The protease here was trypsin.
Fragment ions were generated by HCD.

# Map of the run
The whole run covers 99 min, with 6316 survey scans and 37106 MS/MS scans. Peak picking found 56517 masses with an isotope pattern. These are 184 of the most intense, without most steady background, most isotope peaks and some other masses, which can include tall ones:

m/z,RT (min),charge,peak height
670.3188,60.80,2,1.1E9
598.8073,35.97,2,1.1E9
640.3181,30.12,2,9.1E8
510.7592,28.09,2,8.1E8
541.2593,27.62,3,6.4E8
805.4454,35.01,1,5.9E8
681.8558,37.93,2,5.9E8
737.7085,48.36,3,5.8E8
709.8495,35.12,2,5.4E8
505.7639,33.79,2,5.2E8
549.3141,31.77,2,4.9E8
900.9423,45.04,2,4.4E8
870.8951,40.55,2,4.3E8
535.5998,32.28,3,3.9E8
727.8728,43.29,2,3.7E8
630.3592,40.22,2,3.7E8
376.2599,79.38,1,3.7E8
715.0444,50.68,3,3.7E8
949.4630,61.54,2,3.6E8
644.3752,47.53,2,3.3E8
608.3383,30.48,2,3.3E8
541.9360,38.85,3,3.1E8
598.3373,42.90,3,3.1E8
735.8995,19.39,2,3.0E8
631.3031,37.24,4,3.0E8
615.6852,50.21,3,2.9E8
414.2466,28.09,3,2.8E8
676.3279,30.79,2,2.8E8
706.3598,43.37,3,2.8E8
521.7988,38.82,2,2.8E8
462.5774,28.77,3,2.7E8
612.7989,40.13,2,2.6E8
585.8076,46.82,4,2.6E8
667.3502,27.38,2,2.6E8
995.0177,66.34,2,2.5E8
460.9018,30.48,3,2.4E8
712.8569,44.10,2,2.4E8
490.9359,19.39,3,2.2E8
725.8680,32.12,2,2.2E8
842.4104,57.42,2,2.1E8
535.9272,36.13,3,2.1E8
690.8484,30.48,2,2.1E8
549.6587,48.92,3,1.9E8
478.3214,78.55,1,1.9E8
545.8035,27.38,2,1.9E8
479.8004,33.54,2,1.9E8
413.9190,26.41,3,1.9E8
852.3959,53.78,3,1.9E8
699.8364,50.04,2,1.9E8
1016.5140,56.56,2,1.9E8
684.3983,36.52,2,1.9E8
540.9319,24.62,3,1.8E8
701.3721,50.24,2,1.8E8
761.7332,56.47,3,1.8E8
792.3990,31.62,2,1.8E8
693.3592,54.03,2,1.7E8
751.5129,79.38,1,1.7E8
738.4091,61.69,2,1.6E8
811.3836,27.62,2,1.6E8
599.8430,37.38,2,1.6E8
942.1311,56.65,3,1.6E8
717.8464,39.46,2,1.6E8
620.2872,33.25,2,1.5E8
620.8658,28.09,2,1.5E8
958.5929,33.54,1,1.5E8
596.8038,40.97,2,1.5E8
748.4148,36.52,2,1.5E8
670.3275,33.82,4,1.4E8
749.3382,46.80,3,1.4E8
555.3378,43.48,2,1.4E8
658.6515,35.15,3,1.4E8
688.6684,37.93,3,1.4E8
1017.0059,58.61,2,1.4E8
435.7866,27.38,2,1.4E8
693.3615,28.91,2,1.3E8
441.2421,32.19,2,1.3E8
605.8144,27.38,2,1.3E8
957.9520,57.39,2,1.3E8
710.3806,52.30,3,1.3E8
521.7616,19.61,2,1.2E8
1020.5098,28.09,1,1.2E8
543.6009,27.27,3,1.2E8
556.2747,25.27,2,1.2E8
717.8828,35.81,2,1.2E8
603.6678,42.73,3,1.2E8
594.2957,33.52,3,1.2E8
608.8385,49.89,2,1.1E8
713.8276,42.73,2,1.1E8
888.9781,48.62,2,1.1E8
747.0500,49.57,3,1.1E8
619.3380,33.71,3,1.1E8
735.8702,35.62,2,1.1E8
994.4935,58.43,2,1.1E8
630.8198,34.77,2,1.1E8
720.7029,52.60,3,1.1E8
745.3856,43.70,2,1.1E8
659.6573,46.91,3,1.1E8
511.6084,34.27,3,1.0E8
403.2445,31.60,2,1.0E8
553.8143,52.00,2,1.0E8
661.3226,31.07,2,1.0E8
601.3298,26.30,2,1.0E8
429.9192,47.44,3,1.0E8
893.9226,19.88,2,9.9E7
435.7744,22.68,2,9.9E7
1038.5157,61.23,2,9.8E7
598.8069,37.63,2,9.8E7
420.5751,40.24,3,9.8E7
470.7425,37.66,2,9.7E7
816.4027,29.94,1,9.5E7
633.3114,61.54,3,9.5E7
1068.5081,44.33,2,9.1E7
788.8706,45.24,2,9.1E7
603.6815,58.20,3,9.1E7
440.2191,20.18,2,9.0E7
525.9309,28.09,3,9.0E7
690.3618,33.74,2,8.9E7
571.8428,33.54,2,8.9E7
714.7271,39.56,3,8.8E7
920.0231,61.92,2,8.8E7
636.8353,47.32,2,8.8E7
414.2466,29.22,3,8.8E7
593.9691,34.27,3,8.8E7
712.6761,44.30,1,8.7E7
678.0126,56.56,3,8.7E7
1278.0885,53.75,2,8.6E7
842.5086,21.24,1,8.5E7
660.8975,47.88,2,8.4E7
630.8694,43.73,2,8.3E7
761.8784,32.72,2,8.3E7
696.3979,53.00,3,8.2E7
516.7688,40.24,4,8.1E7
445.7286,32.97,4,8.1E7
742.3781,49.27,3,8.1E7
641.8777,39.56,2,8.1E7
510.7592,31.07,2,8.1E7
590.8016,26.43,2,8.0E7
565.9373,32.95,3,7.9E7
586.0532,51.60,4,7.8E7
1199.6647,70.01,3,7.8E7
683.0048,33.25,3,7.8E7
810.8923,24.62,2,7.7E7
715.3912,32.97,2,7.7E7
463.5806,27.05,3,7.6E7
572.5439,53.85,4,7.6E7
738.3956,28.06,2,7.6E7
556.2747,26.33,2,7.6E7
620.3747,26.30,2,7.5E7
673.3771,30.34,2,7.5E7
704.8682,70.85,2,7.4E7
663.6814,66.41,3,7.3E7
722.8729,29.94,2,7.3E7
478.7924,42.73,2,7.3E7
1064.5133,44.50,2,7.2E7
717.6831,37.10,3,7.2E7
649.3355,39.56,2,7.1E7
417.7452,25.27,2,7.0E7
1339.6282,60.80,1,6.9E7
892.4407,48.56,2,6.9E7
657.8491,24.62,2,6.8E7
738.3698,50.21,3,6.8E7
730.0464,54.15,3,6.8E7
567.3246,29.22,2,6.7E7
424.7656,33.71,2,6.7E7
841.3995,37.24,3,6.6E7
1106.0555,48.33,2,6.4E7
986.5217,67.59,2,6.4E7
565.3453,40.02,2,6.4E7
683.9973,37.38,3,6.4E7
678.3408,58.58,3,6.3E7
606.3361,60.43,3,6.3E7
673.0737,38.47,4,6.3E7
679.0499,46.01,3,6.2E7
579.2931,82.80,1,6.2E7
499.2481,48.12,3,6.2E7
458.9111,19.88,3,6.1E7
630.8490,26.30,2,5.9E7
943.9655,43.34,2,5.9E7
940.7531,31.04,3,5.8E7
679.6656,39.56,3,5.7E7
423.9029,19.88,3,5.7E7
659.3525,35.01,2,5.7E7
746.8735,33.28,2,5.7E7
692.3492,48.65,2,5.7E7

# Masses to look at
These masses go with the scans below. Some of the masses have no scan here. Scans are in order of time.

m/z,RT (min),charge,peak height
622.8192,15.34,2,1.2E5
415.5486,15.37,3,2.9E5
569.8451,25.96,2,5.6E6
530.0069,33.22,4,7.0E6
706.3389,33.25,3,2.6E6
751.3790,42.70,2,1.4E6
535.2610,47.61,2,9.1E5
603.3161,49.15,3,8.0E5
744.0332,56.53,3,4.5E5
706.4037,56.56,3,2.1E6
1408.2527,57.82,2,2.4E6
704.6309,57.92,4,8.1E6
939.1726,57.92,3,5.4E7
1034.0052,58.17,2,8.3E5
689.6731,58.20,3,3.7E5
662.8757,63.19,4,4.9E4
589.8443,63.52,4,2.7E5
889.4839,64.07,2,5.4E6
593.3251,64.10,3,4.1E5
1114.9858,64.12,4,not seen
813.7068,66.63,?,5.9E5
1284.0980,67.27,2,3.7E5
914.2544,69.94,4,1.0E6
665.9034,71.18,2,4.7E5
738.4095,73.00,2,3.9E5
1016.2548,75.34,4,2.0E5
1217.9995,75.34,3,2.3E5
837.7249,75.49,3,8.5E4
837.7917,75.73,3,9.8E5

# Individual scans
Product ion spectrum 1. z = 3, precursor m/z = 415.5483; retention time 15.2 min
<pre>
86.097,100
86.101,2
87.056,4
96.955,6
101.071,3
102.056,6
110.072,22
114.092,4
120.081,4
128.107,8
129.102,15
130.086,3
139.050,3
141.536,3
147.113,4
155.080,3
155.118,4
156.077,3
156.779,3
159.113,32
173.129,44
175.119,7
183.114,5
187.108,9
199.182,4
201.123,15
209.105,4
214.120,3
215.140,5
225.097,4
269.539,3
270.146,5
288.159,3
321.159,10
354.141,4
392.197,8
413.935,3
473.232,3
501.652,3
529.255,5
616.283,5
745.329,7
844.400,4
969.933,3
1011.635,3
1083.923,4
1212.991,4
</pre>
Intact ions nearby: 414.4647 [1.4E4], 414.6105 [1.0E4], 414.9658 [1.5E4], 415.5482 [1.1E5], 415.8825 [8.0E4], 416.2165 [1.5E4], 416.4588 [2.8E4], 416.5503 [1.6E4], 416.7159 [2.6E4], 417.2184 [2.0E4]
What it could be: {"LSVTVESHAC[Propionamide]K": "90%"}
Fragment assignments: 147.113 y1+, 321.159 y2+, 392.197 y3+, 529.255 y4+, 616.283 y5+, 745.329 y6+, 844.400 y7+, 201.123 b2+, 129.102 y1-H2O+, 130.086 y1-NH3+, 183.114 b2-H2O+, 173.129 a2+, 159.113 int(SV-CO), 187.108 int(SV), 209.105 int(HA), 225.097 int(SH), 354.141 int(ESH), 86.097 L/I immonium, 102.056 E immonium, 110.072 H immonium

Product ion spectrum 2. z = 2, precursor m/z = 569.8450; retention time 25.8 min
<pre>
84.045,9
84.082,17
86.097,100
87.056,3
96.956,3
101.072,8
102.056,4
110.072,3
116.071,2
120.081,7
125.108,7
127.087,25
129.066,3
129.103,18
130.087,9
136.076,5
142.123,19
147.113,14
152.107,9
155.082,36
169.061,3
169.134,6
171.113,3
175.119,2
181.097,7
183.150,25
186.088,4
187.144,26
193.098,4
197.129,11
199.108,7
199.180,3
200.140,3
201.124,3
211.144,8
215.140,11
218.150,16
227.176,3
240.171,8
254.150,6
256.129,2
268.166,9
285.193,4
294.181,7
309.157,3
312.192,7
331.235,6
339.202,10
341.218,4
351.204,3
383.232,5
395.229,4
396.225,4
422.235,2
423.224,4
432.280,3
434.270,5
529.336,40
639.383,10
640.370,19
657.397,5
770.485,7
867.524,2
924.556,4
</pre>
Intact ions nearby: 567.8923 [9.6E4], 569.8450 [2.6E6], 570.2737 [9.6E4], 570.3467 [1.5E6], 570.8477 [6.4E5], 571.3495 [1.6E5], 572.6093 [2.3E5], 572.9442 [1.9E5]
What it could be: {"LTGPIQPTIAK": "99%"}
Fragment assignments: 147.113 y1+, 218.150 y2+, 331.235 y3+, 432.280 y4+, 529.336 y5+, 657.397 y6+, 770.485 y7+, 867.524 y8+, 434.270 y8++, 924.556 y9+, 215.140 b2+, 129.103 y1-H2O+, 130.087 y1-NH3+, 200.140 y2-H2O+, 201.124 y2-NH3+, 639.383 y6-H2O+, 640.370 y6-NH3+, 197.129 b2-H2O+, 254.150 b3-H2O+, 351.204 b4-H2O+, 187.144 a2+, 127.087 int(GP-CO), 155.082 int(GP), 171.113 int(PT-CO), 181.097 int(PT-H2O), 183.150 int(PI-CO), 199.108 int(PT), 211.144 int(PI), 256.129 int(TGP), 268.166 int(GPI), 294.181 int(PTI-H2O), 312.192 int(PTI), 339.202 int(PIQ), 383.232 int(PTIA), 396.225 int(GPIQ), 84.045 Q-NH3 immonium, 84.082 K-NH3 immonium, 86.097 L/I immonium, 101.072 Q immonium

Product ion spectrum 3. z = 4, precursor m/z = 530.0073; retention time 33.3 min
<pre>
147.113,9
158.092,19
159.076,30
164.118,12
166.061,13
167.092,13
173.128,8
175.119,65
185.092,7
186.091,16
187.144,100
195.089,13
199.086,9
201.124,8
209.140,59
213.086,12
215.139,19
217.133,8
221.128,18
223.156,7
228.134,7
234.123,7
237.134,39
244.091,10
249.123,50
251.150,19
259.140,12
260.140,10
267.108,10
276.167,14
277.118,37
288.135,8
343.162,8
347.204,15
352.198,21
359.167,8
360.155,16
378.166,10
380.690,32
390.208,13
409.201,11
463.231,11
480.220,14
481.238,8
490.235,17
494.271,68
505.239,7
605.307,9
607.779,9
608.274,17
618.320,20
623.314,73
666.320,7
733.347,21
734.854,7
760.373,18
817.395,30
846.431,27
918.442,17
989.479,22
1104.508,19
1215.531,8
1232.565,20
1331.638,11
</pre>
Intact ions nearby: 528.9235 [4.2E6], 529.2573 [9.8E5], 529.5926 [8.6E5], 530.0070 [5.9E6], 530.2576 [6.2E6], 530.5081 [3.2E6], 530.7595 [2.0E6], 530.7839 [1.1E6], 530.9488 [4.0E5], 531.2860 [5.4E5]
What it could be: {"GTFETIHVQDATGHEFATR": "99%"}
Fragment assignments: 175.119 y1+, 276.167 y2+, 347.204 y3+, 494.271 y4+, 623.314 y5+, 760.373 y6+, 380.690 y6++, 817.395 y7+, 409.201 y7++, 918.442 y8+, 989.479 y9+, 1104.508 y10+, 1232.565 y11+, 1331.638 y12+, 666.320 y12++, 734.854 y13++, 490.235 y13+++, 159.076 b2+, 158.092 y1-NH3+, 259.140 y2-NH3+, 605.307 y5-H2O+, 1215.531 y11-NH3+, 607.779 y11-H2O++, 608.274 y11-NH3++, 288.135 b3-H2O+, 167.092 int(GH-CO), 187.144 int(TI-CO), 195.089 int(GH), 209.140 int(HV-CO), 215.139 int(TI), 221.128 int(TF-CO), 223.156 int(IH-CO), 228.134 int(VQ), 237.134 int(HV), 244.091 int(QD), 249.123 int(TF), 251.150 int(IH), 267.108 int(HE), 277.118 int(FE), 343.162 int(VQD), 352.198 int(TIH), 360.155 int(TFE-H2O), 378.166 int(TFE), 480.220 int(HVQD), 481.238 int(ETIH)

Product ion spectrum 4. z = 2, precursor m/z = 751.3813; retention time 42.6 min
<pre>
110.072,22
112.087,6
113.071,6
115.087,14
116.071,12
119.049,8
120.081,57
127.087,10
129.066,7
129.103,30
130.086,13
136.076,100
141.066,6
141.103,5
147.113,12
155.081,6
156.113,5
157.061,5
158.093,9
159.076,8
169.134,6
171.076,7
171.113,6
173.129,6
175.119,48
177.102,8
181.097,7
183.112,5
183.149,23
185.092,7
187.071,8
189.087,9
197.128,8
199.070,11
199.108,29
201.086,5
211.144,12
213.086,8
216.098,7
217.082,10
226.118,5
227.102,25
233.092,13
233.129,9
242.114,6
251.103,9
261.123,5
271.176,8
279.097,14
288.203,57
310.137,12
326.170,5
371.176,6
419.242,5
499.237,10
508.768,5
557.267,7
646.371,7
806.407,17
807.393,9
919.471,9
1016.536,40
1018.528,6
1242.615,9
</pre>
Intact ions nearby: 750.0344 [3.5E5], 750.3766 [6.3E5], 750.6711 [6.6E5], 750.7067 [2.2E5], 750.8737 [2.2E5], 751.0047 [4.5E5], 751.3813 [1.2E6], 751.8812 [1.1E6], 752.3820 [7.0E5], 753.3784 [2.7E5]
What it could be: {"ASTPEPLC[Carbamidomethyl]QVMLR": "99%"}
Fragment assignments: 175.119 y1+, 288.203 y2+, 419.242 y3+, 646.371 y5+, 806.407 y6+, 1016.536 y8+, 508.768 y8++, 159.076 b2+, 158.093 y1-NH3+, 271.176 y2-NH3+, 141.066 b2-H2O+, 242.114 b3-H2O+, 371.176 int(PLC[Carbamidomethyl]), 499.237 int(PLC[Carbamidomethyl]Q), 112.087 R-NH3 immonium

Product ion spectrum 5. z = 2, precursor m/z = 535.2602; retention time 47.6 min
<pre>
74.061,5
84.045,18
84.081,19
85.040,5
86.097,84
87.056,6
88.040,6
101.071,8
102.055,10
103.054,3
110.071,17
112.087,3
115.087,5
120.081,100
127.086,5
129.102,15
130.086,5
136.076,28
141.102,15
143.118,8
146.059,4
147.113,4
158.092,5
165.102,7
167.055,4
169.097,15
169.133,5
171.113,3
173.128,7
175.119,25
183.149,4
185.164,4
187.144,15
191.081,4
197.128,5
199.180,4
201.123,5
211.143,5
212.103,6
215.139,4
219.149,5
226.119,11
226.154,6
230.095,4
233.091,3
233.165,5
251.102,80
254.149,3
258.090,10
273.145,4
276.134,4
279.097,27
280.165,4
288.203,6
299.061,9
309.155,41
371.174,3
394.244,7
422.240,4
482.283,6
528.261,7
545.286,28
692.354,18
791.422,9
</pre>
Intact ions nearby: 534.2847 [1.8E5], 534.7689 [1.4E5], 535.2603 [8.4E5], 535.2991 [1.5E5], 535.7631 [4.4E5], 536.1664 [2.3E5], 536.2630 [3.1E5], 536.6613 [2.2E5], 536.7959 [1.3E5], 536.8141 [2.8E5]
What it could be: {"DYVFPC[Carbamidomethyl]LR": "98%"}
Fragment assignments: 175.119 y1+, 288.203 y2+, 545.286 y4+, 273.145 y4++, 692.354 y5+, 791.422 y6+, 279.097 b2+, 158.092 y1-NH3+, 528.261 y4-NH3+, 88.040 a1+, 251.102 a2+, 230.095 int(PC[Carbamidomethyl]-CO), 258.090 int(PC[Carbamidomethyl]), 371.174 int(PC[Carbamidomethyl]L), 86.097 L/I immonium, 112.087 R-NH3 immonium, 120.081 F immonium, 136.076 Y immonium

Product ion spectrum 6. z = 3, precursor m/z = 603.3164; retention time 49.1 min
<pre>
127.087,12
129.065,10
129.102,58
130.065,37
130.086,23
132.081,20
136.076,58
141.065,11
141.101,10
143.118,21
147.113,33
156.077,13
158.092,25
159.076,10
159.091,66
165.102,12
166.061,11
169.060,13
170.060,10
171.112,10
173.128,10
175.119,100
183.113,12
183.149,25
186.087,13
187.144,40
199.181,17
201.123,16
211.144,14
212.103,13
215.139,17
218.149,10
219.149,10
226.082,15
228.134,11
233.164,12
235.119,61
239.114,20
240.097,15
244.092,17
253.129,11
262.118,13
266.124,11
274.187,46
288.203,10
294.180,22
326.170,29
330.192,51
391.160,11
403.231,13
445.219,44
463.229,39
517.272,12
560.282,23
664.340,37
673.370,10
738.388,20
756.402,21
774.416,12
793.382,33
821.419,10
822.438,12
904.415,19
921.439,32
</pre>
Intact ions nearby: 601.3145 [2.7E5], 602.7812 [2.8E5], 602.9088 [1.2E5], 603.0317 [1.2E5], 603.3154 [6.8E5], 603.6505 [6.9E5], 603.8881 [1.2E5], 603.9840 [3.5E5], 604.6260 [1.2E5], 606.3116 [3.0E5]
What it could be: {"HPLDPLTIQEFNEVR": "99%"}
Fragment assignments: 175.119 y1+, 274.187 y2+, 403.231 y3+, 517.272 y4+, 664.340 y5+, 793.382 y6+, 921.439 y7+, 235.119 b2+, 463.229 b4+, 560.282 b5+, 673.370 b6+, 774.416 b7+, 158.092 y1-NH3+, 904.415 y7-NH3+, 330.192 b3-H2O+, 445.219 b4-H2O+, 756.402 b7-H2O+, 326.170 int(PLD), 391.160 int(EFN)

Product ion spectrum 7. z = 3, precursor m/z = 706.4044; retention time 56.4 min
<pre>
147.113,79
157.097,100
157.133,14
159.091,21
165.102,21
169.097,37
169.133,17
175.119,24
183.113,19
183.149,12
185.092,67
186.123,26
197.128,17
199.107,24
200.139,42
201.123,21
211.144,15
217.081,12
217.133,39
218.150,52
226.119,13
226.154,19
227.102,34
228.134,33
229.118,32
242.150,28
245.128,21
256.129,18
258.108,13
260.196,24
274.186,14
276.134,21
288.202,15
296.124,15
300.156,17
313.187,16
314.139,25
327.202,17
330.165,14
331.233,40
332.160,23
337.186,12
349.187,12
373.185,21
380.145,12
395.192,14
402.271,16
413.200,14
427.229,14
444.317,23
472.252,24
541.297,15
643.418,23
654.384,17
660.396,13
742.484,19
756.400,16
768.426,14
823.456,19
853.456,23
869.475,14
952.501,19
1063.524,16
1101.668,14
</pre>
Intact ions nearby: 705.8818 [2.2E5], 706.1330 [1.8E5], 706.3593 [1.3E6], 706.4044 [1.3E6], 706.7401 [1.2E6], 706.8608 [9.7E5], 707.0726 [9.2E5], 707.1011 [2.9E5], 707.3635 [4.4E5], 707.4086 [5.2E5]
What it could be: {"KPESVLNTFSSK[Carbamidomethyl]VLQAALK": "70%"}
Fragment assignments: 147.113 y1+, 260.196 y2+, 331.233 y3+, 402.271 y4+, 643.418 y6+, 742.484 y7+, 1101.668 y10+, 226.154 b2+, 541.297 b5+, 654.384 b6+, 768.426 b7+, 869.475 b8+, 337.186 b3-H2O+, 169.097 b3-H2O++, 327.202 a3+, 313.187 int(LQA), 413.200 int(PESV)

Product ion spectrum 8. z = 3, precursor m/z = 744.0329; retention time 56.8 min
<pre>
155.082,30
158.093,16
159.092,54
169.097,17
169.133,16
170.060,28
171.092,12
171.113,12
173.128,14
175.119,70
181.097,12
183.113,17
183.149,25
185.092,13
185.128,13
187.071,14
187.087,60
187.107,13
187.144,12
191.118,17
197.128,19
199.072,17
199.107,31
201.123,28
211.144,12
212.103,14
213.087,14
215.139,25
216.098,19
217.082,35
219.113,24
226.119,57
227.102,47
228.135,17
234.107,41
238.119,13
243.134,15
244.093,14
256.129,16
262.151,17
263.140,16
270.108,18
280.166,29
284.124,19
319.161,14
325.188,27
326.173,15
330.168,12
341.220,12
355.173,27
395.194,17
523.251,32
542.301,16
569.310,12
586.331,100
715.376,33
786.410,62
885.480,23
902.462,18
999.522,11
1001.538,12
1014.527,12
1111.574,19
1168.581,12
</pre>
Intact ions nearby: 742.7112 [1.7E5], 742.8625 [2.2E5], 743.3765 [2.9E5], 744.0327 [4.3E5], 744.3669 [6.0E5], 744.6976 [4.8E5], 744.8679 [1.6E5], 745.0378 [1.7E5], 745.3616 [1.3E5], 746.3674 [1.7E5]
What it could be: {"FASELAWADAGPEVAEPQVSR": "99%"}
Fragment assignments: 175.119 y1+, 262.151 y2+, 586.331 y5+, 715.376 y6+, 786.410 y7+, 885.480 y8+, 1014.527 y9+, 1111.574 y10+, 219.113 b2+, 158.093 y1-NH3+, 569.310 y5-NH3+, 191.118 a2+, 226.119 int(AGP), 244.093 int(DAG), 284.124 int(GPE), 325.188 int(PQV), 326.173 int(PEV), 330.168 int(SEL), 159.092 W immonium

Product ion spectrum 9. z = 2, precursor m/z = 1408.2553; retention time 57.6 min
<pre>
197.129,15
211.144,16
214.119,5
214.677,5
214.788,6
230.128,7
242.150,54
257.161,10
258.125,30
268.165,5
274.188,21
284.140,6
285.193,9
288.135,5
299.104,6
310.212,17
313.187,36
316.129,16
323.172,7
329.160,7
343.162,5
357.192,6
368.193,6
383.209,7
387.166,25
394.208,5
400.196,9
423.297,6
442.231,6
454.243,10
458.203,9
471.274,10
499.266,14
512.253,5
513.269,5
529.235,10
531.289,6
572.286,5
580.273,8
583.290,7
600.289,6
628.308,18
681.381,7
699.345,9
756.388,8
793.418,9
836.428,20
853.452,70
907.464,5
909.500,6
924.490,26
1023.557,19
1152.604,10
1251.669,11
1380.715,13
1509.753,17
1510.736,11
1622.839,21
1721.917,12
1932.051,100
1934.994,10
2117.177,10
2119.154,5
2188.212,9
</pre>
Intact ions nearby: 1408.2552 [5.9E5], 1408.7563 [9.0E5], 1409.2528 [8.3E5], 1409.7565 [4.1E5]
What it could be: {"AAVAWEAGKPLVIEEVEVAPPQAGEVR": "99%"}
Fragment assignments: 274.188 y2+, 531.289 y5+, 853.452 y8+, 924.490 y9+, 1023.557 y10+, 1152.604 y11+, 1251.669 y12+, 1380.715 y13+, 1509.753 y14+, 1622.839 y15+, 1721.917 y16+, 1932.051 y18+, 2117.177 y20+, 2188.212 y21+, 242.150 b3+, 313.187 b4+, 499.266 b5+, 628.308 b6+, 699.345 b7+, 257.161 y2-NH3+, 836.428 y8-NH3+, 907.464 y9-NH3+, 285.193 a4+, 471.274 a5+, 211.144 int(PL), 230.128 int(AW-CO), 258.125 int(AW), 268.165 int(VAP), 288.135 int(WE-CO), 310.212 int(PLV), 316.129 int(WE), 323.172 int(PPQ), 357.192 int(VAW), 387.166 int(AWE), 394.208 int(APPQ), 423.297 int(PLVI), 458.203 int(AWEA), 580.273 int(PPQAGE), 681.381 int(PLVIEE)

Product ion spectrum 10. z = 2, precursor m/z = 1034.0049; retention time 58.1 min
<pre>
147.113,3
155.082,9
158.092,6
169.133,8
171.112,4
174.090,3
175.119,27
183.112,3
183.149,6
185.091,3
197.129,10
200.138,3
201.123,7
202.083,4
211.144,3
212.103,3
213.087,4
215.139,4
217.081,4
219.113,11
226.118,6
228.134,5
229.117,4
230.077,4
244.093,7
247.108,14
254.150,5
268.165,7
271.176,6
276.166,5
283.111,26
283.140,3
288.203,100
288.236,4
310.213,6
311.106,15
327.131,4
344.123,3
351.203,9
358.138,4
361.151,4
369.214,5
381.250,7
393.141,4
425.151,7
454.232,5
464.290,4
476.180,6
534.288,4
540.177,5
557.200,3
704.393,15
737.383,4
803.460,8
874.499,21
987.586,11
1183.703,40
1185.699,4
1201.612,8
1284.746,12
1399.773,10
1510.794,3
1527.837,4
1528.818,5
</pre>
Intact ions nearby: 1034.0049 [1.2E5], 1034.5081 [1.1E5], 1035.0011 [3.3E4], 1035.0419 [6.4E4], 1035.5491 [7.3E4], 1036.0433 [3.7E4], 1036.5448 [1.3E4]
What it could be: {"M[Oxidation]YNDQDTPVIAVSLTDIR": "99%"}
Fragment assignments: 175.119 y1+, 288.203 y2+, 704.393 y6+, 803.460 y7+, 874.499 y8+, 987.586 y9+, 1183.703 y11+, 1284.746 y12+, 1399.773 y13+, 1527.837 y14+, 311.106 b2+, 425.151 b3+, 540.177 b4+, 158.092 y1-NH3+, 271.176 y2-NH3+, 247.108 b2-CH4SO+, 361.151 b3-CH4SO+, 476.180 b4-CH4SO+, 283.111 a2+, 169.133 int(PV-CO), 171.112 int(AV), 183.112 int(SL-H2O), 197.129 int(PV), 201.123 int(SL), 202.083 int(ND-CO), 215.139 int(LT), 217.081 int(DT), 229.117 int(DI), 230.077 int(ND), 244.093 int(DQ), 310.213 int(PVI), 358.138 int(NDQ), 381.250 int(PVIA), 393.141 int(YND)

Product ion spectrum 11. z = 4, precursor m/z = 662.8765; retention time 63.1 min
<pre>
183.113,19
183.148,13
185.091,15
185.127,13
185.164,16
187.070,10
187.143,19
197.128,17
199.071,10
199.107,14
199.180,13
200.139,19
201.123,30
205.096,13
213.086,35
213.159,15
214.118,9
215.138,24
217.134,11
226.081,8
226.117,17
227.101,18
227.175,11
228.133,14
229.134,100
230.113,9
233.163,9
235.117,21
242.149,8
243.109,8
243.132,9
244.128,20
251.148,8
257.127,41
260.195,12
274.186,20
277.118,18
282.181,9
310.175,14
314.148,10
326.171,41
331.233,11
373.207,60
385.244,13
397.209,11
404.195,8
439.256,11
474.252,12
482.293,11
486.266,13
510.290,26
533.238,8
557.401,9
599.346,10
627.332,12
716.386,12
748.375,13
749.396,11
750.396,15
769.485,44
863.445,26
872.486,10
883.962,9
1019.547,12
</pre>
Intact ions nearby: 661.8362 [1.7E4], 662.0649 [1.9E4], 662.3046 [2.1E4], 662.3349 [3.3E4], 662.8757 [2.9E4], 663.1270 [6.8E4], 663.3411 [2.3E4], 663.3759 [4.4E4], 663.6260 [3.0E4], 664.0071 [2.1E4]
What it could be: {"KAGQTISSVFPHLGTQNLPDLIAIK": "90%"}
Fragment assignments: 260.195 y2+, 331.233 y3+, 557.401 y5+, 769.485 y7+, 385.244 y7++, 200.139 b2+, 486.266 b5+, 599.346 b6+, 872.486 b9+, 1019.547 b10+, 627.332 b12++, 883.962 b17++, 183.113 b2-NH3+

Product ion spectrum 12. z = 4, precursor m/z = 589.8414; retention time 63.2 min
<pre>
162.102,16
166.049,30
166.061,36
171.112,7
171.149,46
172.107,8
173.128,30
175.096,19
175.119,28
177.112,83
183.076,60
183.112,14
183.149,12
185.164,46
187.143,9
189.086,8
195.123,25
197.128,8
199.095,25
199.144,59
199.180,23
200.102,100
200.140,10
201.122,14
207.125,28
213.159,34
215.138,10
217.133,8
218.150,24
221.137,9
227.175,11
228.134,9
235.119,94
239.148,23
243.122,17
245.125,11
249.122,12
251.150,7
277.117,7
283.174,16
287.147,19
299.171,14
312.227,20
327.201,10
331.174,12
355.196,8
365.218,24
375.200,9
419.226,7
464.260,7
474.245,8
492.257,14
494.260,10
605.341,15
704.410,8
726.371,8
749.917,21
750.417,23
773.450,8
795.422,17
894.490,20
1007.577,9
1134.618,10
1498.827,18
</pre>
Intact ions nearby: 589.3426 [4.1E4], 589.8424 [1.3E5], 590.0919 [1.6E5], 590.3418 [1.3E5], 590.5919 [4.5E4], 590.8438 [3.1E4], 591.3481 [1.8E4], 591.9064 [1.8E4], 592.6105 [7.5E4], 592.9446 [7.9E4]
What it could be: {"AQVVIIPHPGLSHLVSTLEFAK": "90%"}
Fragment assignments: 218.150 y2+, 365.218 y3+, 183.112 y3++, 494.260 y4+, 795.422 y7+, 894.490 y8+, 1007.577 y9+, 1498.827 y14+, 749.917 y14++, 200.102 b2+, 299.171 b3+, 200.140 y2-H2O+, 201.122 y2-NH3+, 183.076 b2-NH3+, 172.107 a2+, 312.227 int(VVI), 327.201 int(QVV), 355.196 int(PGLS), 492.257 int(PGLSH), 605.341 int(PGLSHL), 750.417 y14++ M+1

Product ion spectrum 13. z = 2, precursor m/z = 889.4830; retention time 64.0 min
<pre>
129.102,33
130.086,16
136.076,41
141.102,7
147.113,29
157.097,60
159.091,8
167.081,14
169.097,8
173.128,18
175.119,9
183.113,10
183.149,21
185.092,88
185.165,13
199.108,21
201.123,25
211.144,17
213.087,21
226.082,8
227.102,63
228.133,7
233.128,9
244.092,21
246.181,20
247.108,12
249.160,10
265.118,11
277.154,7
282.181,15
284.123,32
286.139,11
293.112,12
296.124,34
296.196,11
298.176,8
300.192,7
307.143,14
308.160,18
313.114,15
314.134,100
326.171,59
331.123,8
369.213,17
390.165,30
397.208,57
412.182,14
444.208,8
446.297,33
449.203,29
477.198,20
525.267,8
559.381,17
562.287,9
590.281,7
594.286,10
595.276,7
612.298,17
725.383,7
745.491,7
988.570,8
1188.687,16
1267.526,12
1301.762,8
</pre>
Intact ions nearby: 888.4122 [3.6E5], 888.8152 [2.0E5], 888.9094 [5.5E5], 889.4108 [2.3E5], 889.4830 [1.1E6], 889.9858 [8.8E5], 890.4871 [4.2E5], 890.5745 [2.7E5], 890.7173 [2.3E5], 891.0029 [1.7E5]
What it could be: {"SPEYLSLNESVISLVK": "99%"}
Fragment assignments: 147.113 y1+, 246.181 y2+, 446.297 y4+, 559.381 y5+, 988.570 y9+, 1188.687 y11+, 1301.762 y12+, 185.092 b2+, 314.134 b3+, 477.198 b4+, 590.281 b5+, 129.102 y1-H2O+, 130.086 y1-NH3+, 167.081 b2-H2O+, 296.124 b3-H2O+, 157.097 a2+, 286.139 a3+, 449.203 a4+, 562.287 a5+, 173.128 int(LS-CO), 183.113 int(LS-H2O), 199.108 int(PE-CO), 201.123 int(LS), 226.082 int(NE-H2O), 227.102 int(PE), 228.133 int(LN), 244.092 int(NE), 249.160 int(YL-CO), 265.118 int(EY-CO), 277.154 int(YL), 282.181 int(SVI-H2O), 293.112 int(EY), 300.192 int(SVI), 313.114 int(NES-H2O), 331.123 int(NES), 390.165 int(PEY), 444.208 int(SLNE), 136.076 Y immonium

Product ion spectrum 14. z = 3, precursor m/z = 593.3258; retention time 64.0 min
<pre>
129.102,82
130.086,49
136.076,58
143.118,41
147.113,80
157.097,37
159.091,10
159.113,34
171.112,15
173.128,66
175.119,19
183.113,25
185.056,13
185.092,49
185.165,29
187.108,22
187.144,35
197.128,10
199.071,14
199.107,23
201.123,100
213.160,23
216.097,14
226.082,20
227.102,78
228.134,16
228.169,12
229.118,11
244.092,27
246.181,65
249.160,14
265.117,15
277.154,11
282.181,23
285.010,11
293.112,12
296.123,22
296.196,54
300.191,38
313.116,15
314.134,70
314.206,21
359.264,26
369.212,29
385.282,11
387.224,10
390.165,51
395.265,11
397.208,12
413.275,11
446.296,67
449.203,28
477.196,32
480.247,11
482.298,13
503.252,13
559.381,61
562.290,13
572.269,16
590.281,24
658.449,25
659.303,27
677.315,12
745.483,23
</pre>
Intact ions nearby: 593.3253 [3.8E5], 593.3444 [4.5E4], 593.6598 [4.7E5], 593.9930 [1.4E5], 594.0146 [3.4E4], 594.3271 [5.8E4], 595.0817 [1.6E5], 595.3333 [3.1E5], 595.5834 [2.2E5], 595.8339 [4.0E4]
Same neutral mass as scan 13, at another charge and at about the same time. Recurring here: scan 13's b2+, b3+, b4+, b5+, y1+, y2+, y4+ and y5+.
What it could be: {"SPEYLSLNESVISLVK": "99%"}
Fragment assignments: 147.113 y1+, 246.181 y2+, 359.264 y3+, 446.296 y4+, 559.381 y5+, 658.449 y6+, 745.483 y7+, 185.092 b2+, 314.134 b3+, 477.196 b4+, 590.281 b5+, 677.315 b6+, 129.102 y1-H2O+, 130.086 y1-NH3+, 228.169 y2-H2O+, 296.123 b3-H2O+, 572.269 b5-H2O+, 659.303 b6-H2O+, 157.097 a2+, 449.203 a4+, 562.290 a5+, 282.181 int(SVI-H2O), 296.196 int(LSL-H2O), 300.191 int(SVI), 314.206 int(LSL), 387.224 int(SVIS), 390.165 int(PEY), 413.275 int(VISL), 503.252 int(PEYL), 136.076 Y immonium

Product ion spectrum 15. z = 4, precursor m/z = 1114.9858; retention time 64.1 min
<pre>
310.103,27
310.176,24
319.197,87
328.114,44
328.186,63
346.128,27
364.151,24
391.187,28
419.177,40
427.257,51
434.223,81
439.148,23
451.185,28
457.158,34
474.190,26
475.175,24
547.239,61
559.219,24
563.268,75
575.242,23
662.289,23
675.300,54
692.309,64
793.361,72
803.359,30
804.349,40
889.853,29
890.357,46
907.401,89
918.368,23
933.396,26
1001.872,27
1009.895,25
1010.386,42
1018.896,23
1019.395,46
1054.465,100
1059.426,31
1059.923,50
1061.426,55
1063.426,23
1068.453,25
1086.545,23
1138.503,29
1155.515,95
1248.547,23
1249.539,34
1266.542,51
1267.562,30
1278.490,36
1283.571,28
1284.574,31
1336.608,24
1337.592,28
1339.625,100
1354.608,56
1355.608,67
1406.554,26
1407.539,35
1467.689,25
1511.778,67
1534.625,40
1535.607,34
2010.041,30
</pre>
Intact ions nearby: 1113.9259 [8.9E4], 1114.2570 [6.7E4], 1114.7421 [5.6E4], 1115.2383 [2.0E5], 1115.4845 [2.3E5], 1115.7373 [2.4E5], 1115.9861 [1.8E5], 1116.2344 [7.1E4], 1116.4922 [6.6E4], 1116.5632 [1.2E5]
What it could be: {"SGHHQQEEESEEQNEGNSVLSGFSSEFLAQTFNTEEDTAK": "99%"}
Fragment assignments: 319.197 y3+, 434.223 y4+, 563.268 y5+, 692.309 y6+, 793.361 y7+, 907.401 y8+, 1054.465 y9+, 1155.515 y10+, 1283.571 y11+, 1354.608 y12+, 1467.689 y13+, 419.177 b4+, 547.239 b5+, 675.300 b6+, 804.349 b7+, 933.396 b8+, 575.242 b10++, 1278.490 b11+, 1407.539 b12+, 1535.607 b13+, 889.853 b15++, 918.368 b16++, 1018.896 b18++, 890.357 y8-NH3+, 1138.503 y10-NH3+, 1266.542 y11-NH3+, 1336.608 y12-H2O+, 1337.592 y12-NH3+, 1009.895 b18-H2O++, 1010.386 b18-NH3++, 1059.426 b19-H2O++, 1059.923 b19-NH3++, 391.187 a4+, 364.151 int(SEF), 451.185 int(FSSE), 1019.395 b18++ M+1, 1284.574 y11+ M+1, 1355.608 y12+ M+1

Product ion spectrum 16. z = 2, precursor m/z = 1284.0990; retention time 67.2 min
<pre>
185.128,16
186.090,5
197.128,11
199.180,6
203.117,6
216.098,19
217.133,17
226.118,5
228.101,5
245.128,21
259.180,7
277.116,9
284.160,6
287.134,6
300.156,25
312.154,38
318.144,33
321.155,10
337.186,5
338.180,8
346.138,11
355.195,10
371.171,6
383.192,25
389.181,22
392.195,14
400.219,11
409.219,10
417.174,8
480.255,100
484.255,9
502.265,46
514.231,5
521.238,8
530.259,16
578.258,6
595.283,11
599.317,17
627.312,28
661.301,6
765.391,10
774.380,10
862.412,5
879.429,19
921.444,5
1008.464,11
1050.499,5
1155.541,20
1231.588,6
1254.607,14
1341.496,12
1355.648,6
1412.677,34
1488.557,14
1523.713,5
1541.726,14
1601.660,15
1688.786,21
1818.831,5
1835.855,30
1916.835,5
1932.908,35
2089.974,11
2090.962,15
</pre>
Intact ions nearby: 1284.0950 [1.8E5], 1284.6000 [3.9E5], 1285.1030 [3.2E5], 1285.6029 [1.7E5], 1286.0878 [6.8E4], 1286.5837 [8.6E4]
What it could be: {"IADM[Carbamidomethyl]FPFFEGTVFENGIDAAYR": "70%"}
Fragment assignments: 338.180 y2+, 409.219 y3+, 480.255 y4+, 595.283 y5+, 765.391 y7+, 879.429 y8+, 1008.464 y9+, 1155.541 y10+, 1254.607 y11+, 1355.648 y12+, 1541.726 y14+, 1835.855 y16+, 1932.908 y17+, 185.128 b2+, 300.156 b3+, 321.155 y2-NH3+, 392.195 y3-NH3+, 578.258 y5-NH3+, 862.412 y8-NH3+, 1523.713 y14-H2O+, 1818.831 y16-NH3+, 217.133 int(FP-CO), 245.128 int(FP), 277.116 int(FE), 521.238 int(PFFE)

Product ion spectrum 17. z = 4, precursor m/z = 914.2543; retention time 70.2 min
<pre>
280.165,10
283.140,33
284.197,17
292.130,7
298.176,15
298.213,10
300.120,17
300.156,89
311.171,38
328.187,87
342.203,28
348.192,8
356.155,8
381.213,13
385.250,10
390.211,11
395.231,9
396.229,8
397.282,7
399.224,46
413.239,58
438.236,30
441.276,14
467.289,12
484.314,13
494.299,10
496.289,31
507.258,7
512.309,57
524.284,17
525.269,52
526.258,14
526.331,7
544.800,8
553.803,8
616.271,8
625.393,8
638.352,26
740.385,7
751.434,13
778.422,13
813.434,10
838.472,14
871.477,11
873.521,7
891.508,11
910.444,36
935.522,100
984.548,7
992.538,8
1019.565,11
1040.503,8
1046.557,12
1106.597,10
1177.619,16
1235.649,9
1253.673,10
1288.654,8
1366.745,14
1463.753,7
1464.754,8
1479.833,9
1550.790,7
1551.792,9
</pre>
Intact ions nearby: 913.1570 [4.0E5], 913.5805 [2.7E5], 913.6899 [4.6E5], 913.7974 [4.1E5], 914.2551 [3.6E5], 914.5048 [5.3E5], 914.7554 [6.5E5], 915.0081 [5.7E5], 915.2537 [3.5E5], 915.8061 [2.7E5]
What it could be: {"VLDLVIPVNRPGEPQSFLLSGNQNQPSILSGFSK as its M+3 isotope": "75%"}
Fragment assignments: 381.213 y3+, 438.236 y4+, 525.269 y5+, 638.352 y6+, 751.434 y7+, 838.472 y8+, 935.522 y9+, 1177.619 y11+, 328.187 b3+, 441.276 b4+, 507.258 y5-H2O+, 1046.557 y10-NH3+, 1288.654 y12-NH3+, 280.165 int(PSI-H2O), 292.130 int(SGF), 298.176 int(PSI), 311.171 int(PVN), 342.203 int(LDL), 348.192 int(SFL)

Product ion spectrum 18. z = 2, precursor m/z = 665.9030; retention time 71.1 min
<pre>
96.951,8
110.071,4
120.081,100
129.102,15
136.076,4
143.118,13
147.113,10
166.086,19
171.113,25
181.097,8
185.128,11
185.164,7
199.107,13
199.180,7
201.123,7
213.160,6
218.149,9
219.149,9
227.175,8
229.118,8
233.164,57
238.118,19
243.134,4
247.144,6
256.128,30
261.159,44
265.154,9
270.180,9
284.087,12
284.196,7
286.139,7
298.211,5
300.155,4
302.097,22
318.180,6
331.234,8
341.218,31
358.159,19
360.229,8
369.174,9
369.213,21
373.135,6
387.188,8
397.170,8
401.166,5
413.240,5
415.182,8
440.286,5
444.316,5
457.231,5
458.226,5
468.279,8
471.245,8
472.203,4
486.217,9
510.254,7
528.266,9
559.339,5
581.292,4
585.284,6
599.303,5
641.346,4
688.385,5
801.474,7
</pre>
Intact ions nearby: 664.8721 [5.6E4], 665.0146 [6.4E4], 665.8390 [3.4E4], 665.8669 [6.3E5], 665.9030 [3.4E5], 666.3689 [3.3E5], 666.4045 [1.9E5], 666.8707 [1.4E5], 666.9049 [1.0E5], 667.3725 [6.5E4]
What it could be: {"IFVAVIEDLLAK": "99%"}
Fragment assignments: 147.113 y1+, 218.149 y2+, 331.234 y3+, 444.316 y4+, 559.339 y5+, 688.385 y6+, 801.474 y7+, 261.159 b2+, 360.229 b3+, 129.102 y1-H2O+, 201.123 y2-NH3+, 233.164 a2+, 270.180 int(VAV), 284.196 int(AVI), 298.211 int(LLA), 318.180 int(FVA), 358.159 int(IED), 413.240 int(AVIE), 457.231 int(VIED), 471.245 int(IEDL), 120.081 F immonium

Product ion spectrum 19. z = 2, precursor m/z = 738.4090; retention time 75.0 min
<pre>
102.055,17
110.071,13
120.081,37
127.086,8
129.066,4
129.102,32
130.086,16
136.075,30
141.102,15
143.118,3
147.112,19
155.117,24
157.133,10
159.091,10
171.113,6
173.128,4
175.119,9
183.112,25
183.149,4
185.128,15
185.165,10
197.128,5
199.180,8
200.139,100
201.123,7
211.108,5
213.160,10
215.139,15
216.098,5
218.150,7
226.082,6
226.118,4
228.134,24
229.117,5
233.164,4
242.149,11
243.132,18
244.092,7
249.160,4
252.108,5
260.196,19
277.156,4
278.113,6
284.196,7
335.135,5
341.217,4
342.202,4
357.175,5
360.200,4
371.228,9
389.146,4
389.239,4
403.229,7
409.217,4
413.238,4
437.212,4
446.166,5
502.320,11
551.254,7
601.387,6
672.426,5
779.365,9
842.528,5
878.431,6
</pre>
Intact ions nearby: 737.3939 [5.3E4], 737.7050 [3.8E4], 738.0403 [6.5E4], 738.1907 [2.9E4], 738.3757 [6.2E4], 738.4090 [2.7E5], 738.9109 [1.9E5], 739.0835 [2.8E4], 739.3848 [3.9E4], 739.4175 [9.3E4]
What it could be: {"NIENYGLAVLEIK": "99%"}
Fragment assignments: 147.112 y1+, 260.196 y2+, 389.239 y3+, 502.320 y4+, 601.387 y5+, 672.426 y6+, 842.528 y8+, 228.134 b2+, 357.175 b3+, 129.102 y1-H2O+, 130.086 y1-NH3+, 371.228 y3-H2O+, 211.108 b2-NH3+, 200.139 a2+, 242.149 int(GLA), 284.196 int(LAV), 335.135 int(NYG), 341.217 int(GLAV), 342.202 int(VLE), 413.238 int(AVLE), 102.055 E immonium, 136.075 Y immonium

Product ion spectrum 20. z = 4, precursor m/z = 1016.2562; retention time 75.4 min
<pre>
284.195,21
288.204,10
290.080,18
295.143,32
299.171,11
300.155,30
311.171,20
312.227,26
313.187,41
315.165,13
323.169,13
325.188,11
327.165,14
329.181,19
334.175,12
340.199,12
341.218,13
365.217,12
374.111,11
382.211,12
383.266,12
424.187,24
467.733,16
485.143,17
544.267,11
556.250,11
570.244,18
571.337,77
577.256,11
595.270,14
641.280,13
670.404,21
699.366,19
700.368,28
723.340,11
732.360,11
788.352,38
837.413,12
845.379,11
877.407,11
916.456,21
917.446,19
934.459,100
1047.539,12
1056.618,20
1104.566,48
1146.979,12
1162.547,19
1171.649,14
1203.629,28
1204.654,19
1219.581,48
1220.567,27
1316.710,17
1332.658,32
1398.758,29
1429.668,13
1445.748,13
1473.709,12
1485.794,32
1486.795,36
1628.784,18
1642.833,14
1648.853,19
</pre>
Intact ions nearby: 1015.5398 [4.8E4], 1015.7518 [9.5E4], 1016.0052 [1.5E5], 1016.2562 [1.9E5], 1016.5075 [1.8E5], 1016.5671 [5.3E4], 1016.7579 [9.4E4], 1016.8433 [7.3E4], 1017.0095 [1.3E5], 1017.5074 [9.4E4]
What it could be: {"AVEC[Carbamidomethyl]SGSIQAIISAFEC[Carbamidomethyl]VHDGWGVAVLVGIPNKDDAFK as its M+2 isotope": "60%"}
Fragment assignments: 365.217 y3+, 595.270 y5+, 837.413 y7+, 934.459 y8+, 467.733 y8++, 1047.539 y9+, 1104.566 y10+, 1203.629 y11+, 1316.710 y12+, 300.155 b3+, 577.256 y5-H2O+, 916.456 y8-H2O+, 917.446 y8-NH3+, 544.267 y10-NH3++, 1398.758 y13-NH3+, 284.195 int(AVL), 311.171 int(SIQ-H2O), 312.227 int(VLV), 313.187 int(IQA), 325.188 int(IPN), 329.181 int(SIQ), 340.199 int(PNK), 383.266 int(VAVL)

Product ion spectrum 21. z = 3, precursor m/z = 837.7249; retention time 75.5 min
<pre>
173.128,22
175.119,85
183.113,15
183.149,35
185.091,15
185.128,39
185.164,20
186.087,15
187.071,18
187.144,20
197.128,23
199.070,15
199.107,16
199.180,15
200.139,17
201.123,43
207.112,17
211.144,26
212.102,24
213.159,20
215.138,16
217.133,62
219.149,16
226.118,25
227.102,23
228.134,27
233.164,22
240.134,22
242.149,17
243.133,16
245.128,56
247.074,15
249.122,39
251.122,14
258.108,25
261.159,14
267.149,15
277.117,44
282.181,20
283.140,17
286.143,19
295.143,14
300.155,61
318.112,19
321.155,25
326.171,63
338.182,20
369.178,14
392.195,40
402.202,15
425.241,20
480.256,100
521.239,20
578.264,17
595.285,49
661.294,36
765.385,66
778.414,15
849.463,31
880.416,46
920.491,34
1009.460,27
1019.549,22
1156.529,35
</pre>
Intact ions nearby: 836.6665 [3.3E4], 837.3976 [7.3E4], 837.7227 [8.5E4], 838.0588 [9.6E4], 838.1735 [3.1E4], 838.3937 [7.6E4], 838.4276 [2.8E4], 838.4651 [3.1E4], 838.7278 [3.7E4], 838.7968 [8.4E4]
What it could be: {"IADMFPFFEGTVFEN[Deamidated]GIDAAYR": "99%"}
Fragment assignments: 175.119 y1+, 338.182 y2+, 480.256 y4+, 595.285 y5+, 765.385 y7+, 880.416 y8+, 1009.460 y9+, 1156.529 y10+, 185.128 b2+, 300.155 b3+, 578.264 b5+, 321.155 y2-NH3+, 392.195 y3-NH3+, 258.108 int(DAA), 318.112 int(ADM), 521.239 int(PFFE)

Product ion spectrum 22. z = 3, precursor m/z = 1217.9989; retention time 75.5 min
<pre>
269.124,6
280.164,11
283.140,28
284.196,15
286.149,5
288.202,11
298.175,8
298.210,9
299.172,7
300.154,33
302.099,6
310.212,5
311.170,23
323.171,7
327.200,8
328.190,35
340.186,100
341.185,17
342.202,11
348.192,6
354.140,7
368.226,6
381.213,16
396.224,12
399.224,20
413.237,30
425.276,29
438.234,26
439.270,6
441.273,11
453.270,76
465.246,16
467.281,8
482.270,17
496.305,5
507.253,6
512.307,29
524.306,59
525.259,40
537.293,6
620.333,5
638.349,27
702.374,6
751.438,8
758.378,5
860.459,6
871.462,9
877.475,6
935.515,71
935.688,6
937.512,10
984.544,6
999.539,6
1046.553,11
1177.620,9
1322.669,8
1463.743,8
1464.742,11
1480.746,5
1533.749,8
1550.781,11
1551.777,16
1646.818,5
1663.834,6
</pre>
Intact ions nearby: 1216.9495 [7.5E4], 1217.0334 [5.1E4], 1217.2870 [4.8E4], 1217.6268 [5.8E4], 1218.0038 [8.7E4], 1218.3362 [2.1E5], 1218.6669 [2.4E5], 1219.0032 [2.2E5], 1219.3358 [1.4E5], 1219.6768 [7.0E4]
What it could be: {"VLDLVIPVNRPGEPQSFLLSGNQNQPSILSGFSK as its M+1 isotope": "80%"}
Fragment assignments: 381.213 y3+, 438.234 y4+, 525.259 y5+, 638.349 y6+, 751.438 y7+, 935.515 y9+, 1177.620 y11+, 328.190 b3+, 441.273 b4+, 507.253 y5-H2O+, 620.333 y6-H2O+, 311.170 y6-NH3++, 1046.553 y10-NH3+, 280.164 int(PSI-H2O), 298.175 int(PSI), 310.212 int(VIP), 342.202 int(LDL), 348.192 int(SFL)

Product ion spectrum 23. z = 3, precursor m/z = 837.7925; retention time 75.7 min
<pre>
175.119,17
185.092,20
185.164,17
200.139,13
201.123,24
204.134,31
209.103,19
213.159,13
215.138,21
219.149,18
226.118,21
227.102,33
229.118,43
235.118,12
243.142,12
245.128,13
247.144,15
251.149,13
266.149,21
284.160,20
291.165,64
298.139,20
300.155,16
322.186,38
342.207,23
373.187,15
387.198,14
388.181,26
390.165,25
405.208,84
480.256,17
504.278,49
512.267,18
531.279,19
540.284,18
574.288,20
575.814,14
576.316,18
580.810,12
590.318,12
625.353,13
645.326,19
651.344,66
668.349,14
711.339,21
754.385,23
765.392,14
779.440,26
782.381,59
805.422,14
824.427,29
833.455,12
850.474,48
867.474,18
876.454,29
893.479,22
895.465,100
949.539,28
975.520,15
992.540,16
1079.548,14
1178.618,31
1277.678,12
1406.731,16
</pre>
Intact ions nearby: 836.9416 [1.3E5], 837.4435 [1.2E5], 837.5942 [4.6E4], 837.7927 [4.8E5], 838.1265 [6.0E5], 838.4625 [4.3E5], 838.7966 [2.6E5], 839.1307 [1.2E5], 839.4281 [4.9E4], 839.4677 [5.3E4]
What it could be: no confident match

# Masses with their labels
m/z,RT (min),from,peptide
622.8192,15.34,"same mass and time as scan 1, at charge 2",LSVTVESHAC[Propionamide]K
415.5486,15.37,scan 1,LSVTVESHAC[Propionamide]K
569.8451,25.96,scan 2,LTGPIQPTIAK
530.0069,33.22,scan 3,GTFETIHVQDATGHEFATR
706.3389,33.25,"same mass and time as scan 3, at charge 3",GTFETIHVQDATGHEFATR
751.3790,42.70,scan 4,ASTPEPLC[Carbamidomethyl]QVMLR
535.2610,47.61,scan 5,DYVFPC[Carbamidomethyl]LR
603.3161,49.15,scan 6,HPLDPLTIQEFNEVR
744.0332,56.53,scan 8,FASELAWADAGPEVAEPQVSR
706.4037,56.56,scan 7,KPESVLNTFSSK[Carbamidomethyl]VLQAALK (uncertain)
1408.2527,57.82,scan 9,AAVAWEAGKPLVIEEVEVAPPQAGEVR
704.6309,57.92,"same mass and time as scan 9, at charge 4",AAVAWEAGKPLVIEEVEVAPPQAGEVR
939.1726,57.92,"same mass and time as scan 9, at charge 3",AAVAWEAGKPLVIEEVEVAPPQAGEVR
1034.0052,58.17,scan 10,M[Oxidation]YNDQDTPVIAVSLTDIR
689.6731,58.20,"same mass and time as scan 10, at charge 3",M[Oxidation]YNDQDTPVIAVSLTDIR
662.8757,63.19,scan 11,KAGQTISSVFPHLGTQNLPDLIAIK
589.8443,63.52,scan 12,AQVVIIPHPGLSHLVSTLEFAK
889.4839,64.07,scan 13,SPEYLSLNESVISLVK
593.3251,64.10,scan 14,SPEYLSLNESVISLVK
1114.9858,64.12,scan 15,SGHHQQEEESEEQNEGNSVLSGFSSEFLAQTFNTEEDTAK
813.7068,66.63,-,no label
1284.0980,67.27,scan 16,IADM[Carbamidomethyl]FPFFEGTVFENGIDAAYR (uncertain)
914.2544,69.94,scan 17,VLDLVIPVNRPGEPQSFLLSGNQNQPSILSGFSK as its M+3 isotope (uncertain)
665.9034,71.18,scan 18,IFVAVIEDLLAK
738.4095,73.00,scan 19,NIENYGLAVLEIK
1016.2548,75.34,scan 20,AVEC[Carbamidomethyl]SGSIQAIISAFEC[Carbamidomethyl]VHDGWGVAVLVGIPNKDDAFK as its M+2 isotope (uncertain)
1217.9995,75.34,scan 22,VLDLVIPVNRPGEPQSFLLSGNQNQPSILSGFSK as its M+1 isotope (uncertain)
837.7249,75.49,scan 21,IADMFPFFEGTVFEN[Deamidated]GIDAAYR
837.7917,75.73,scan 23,no label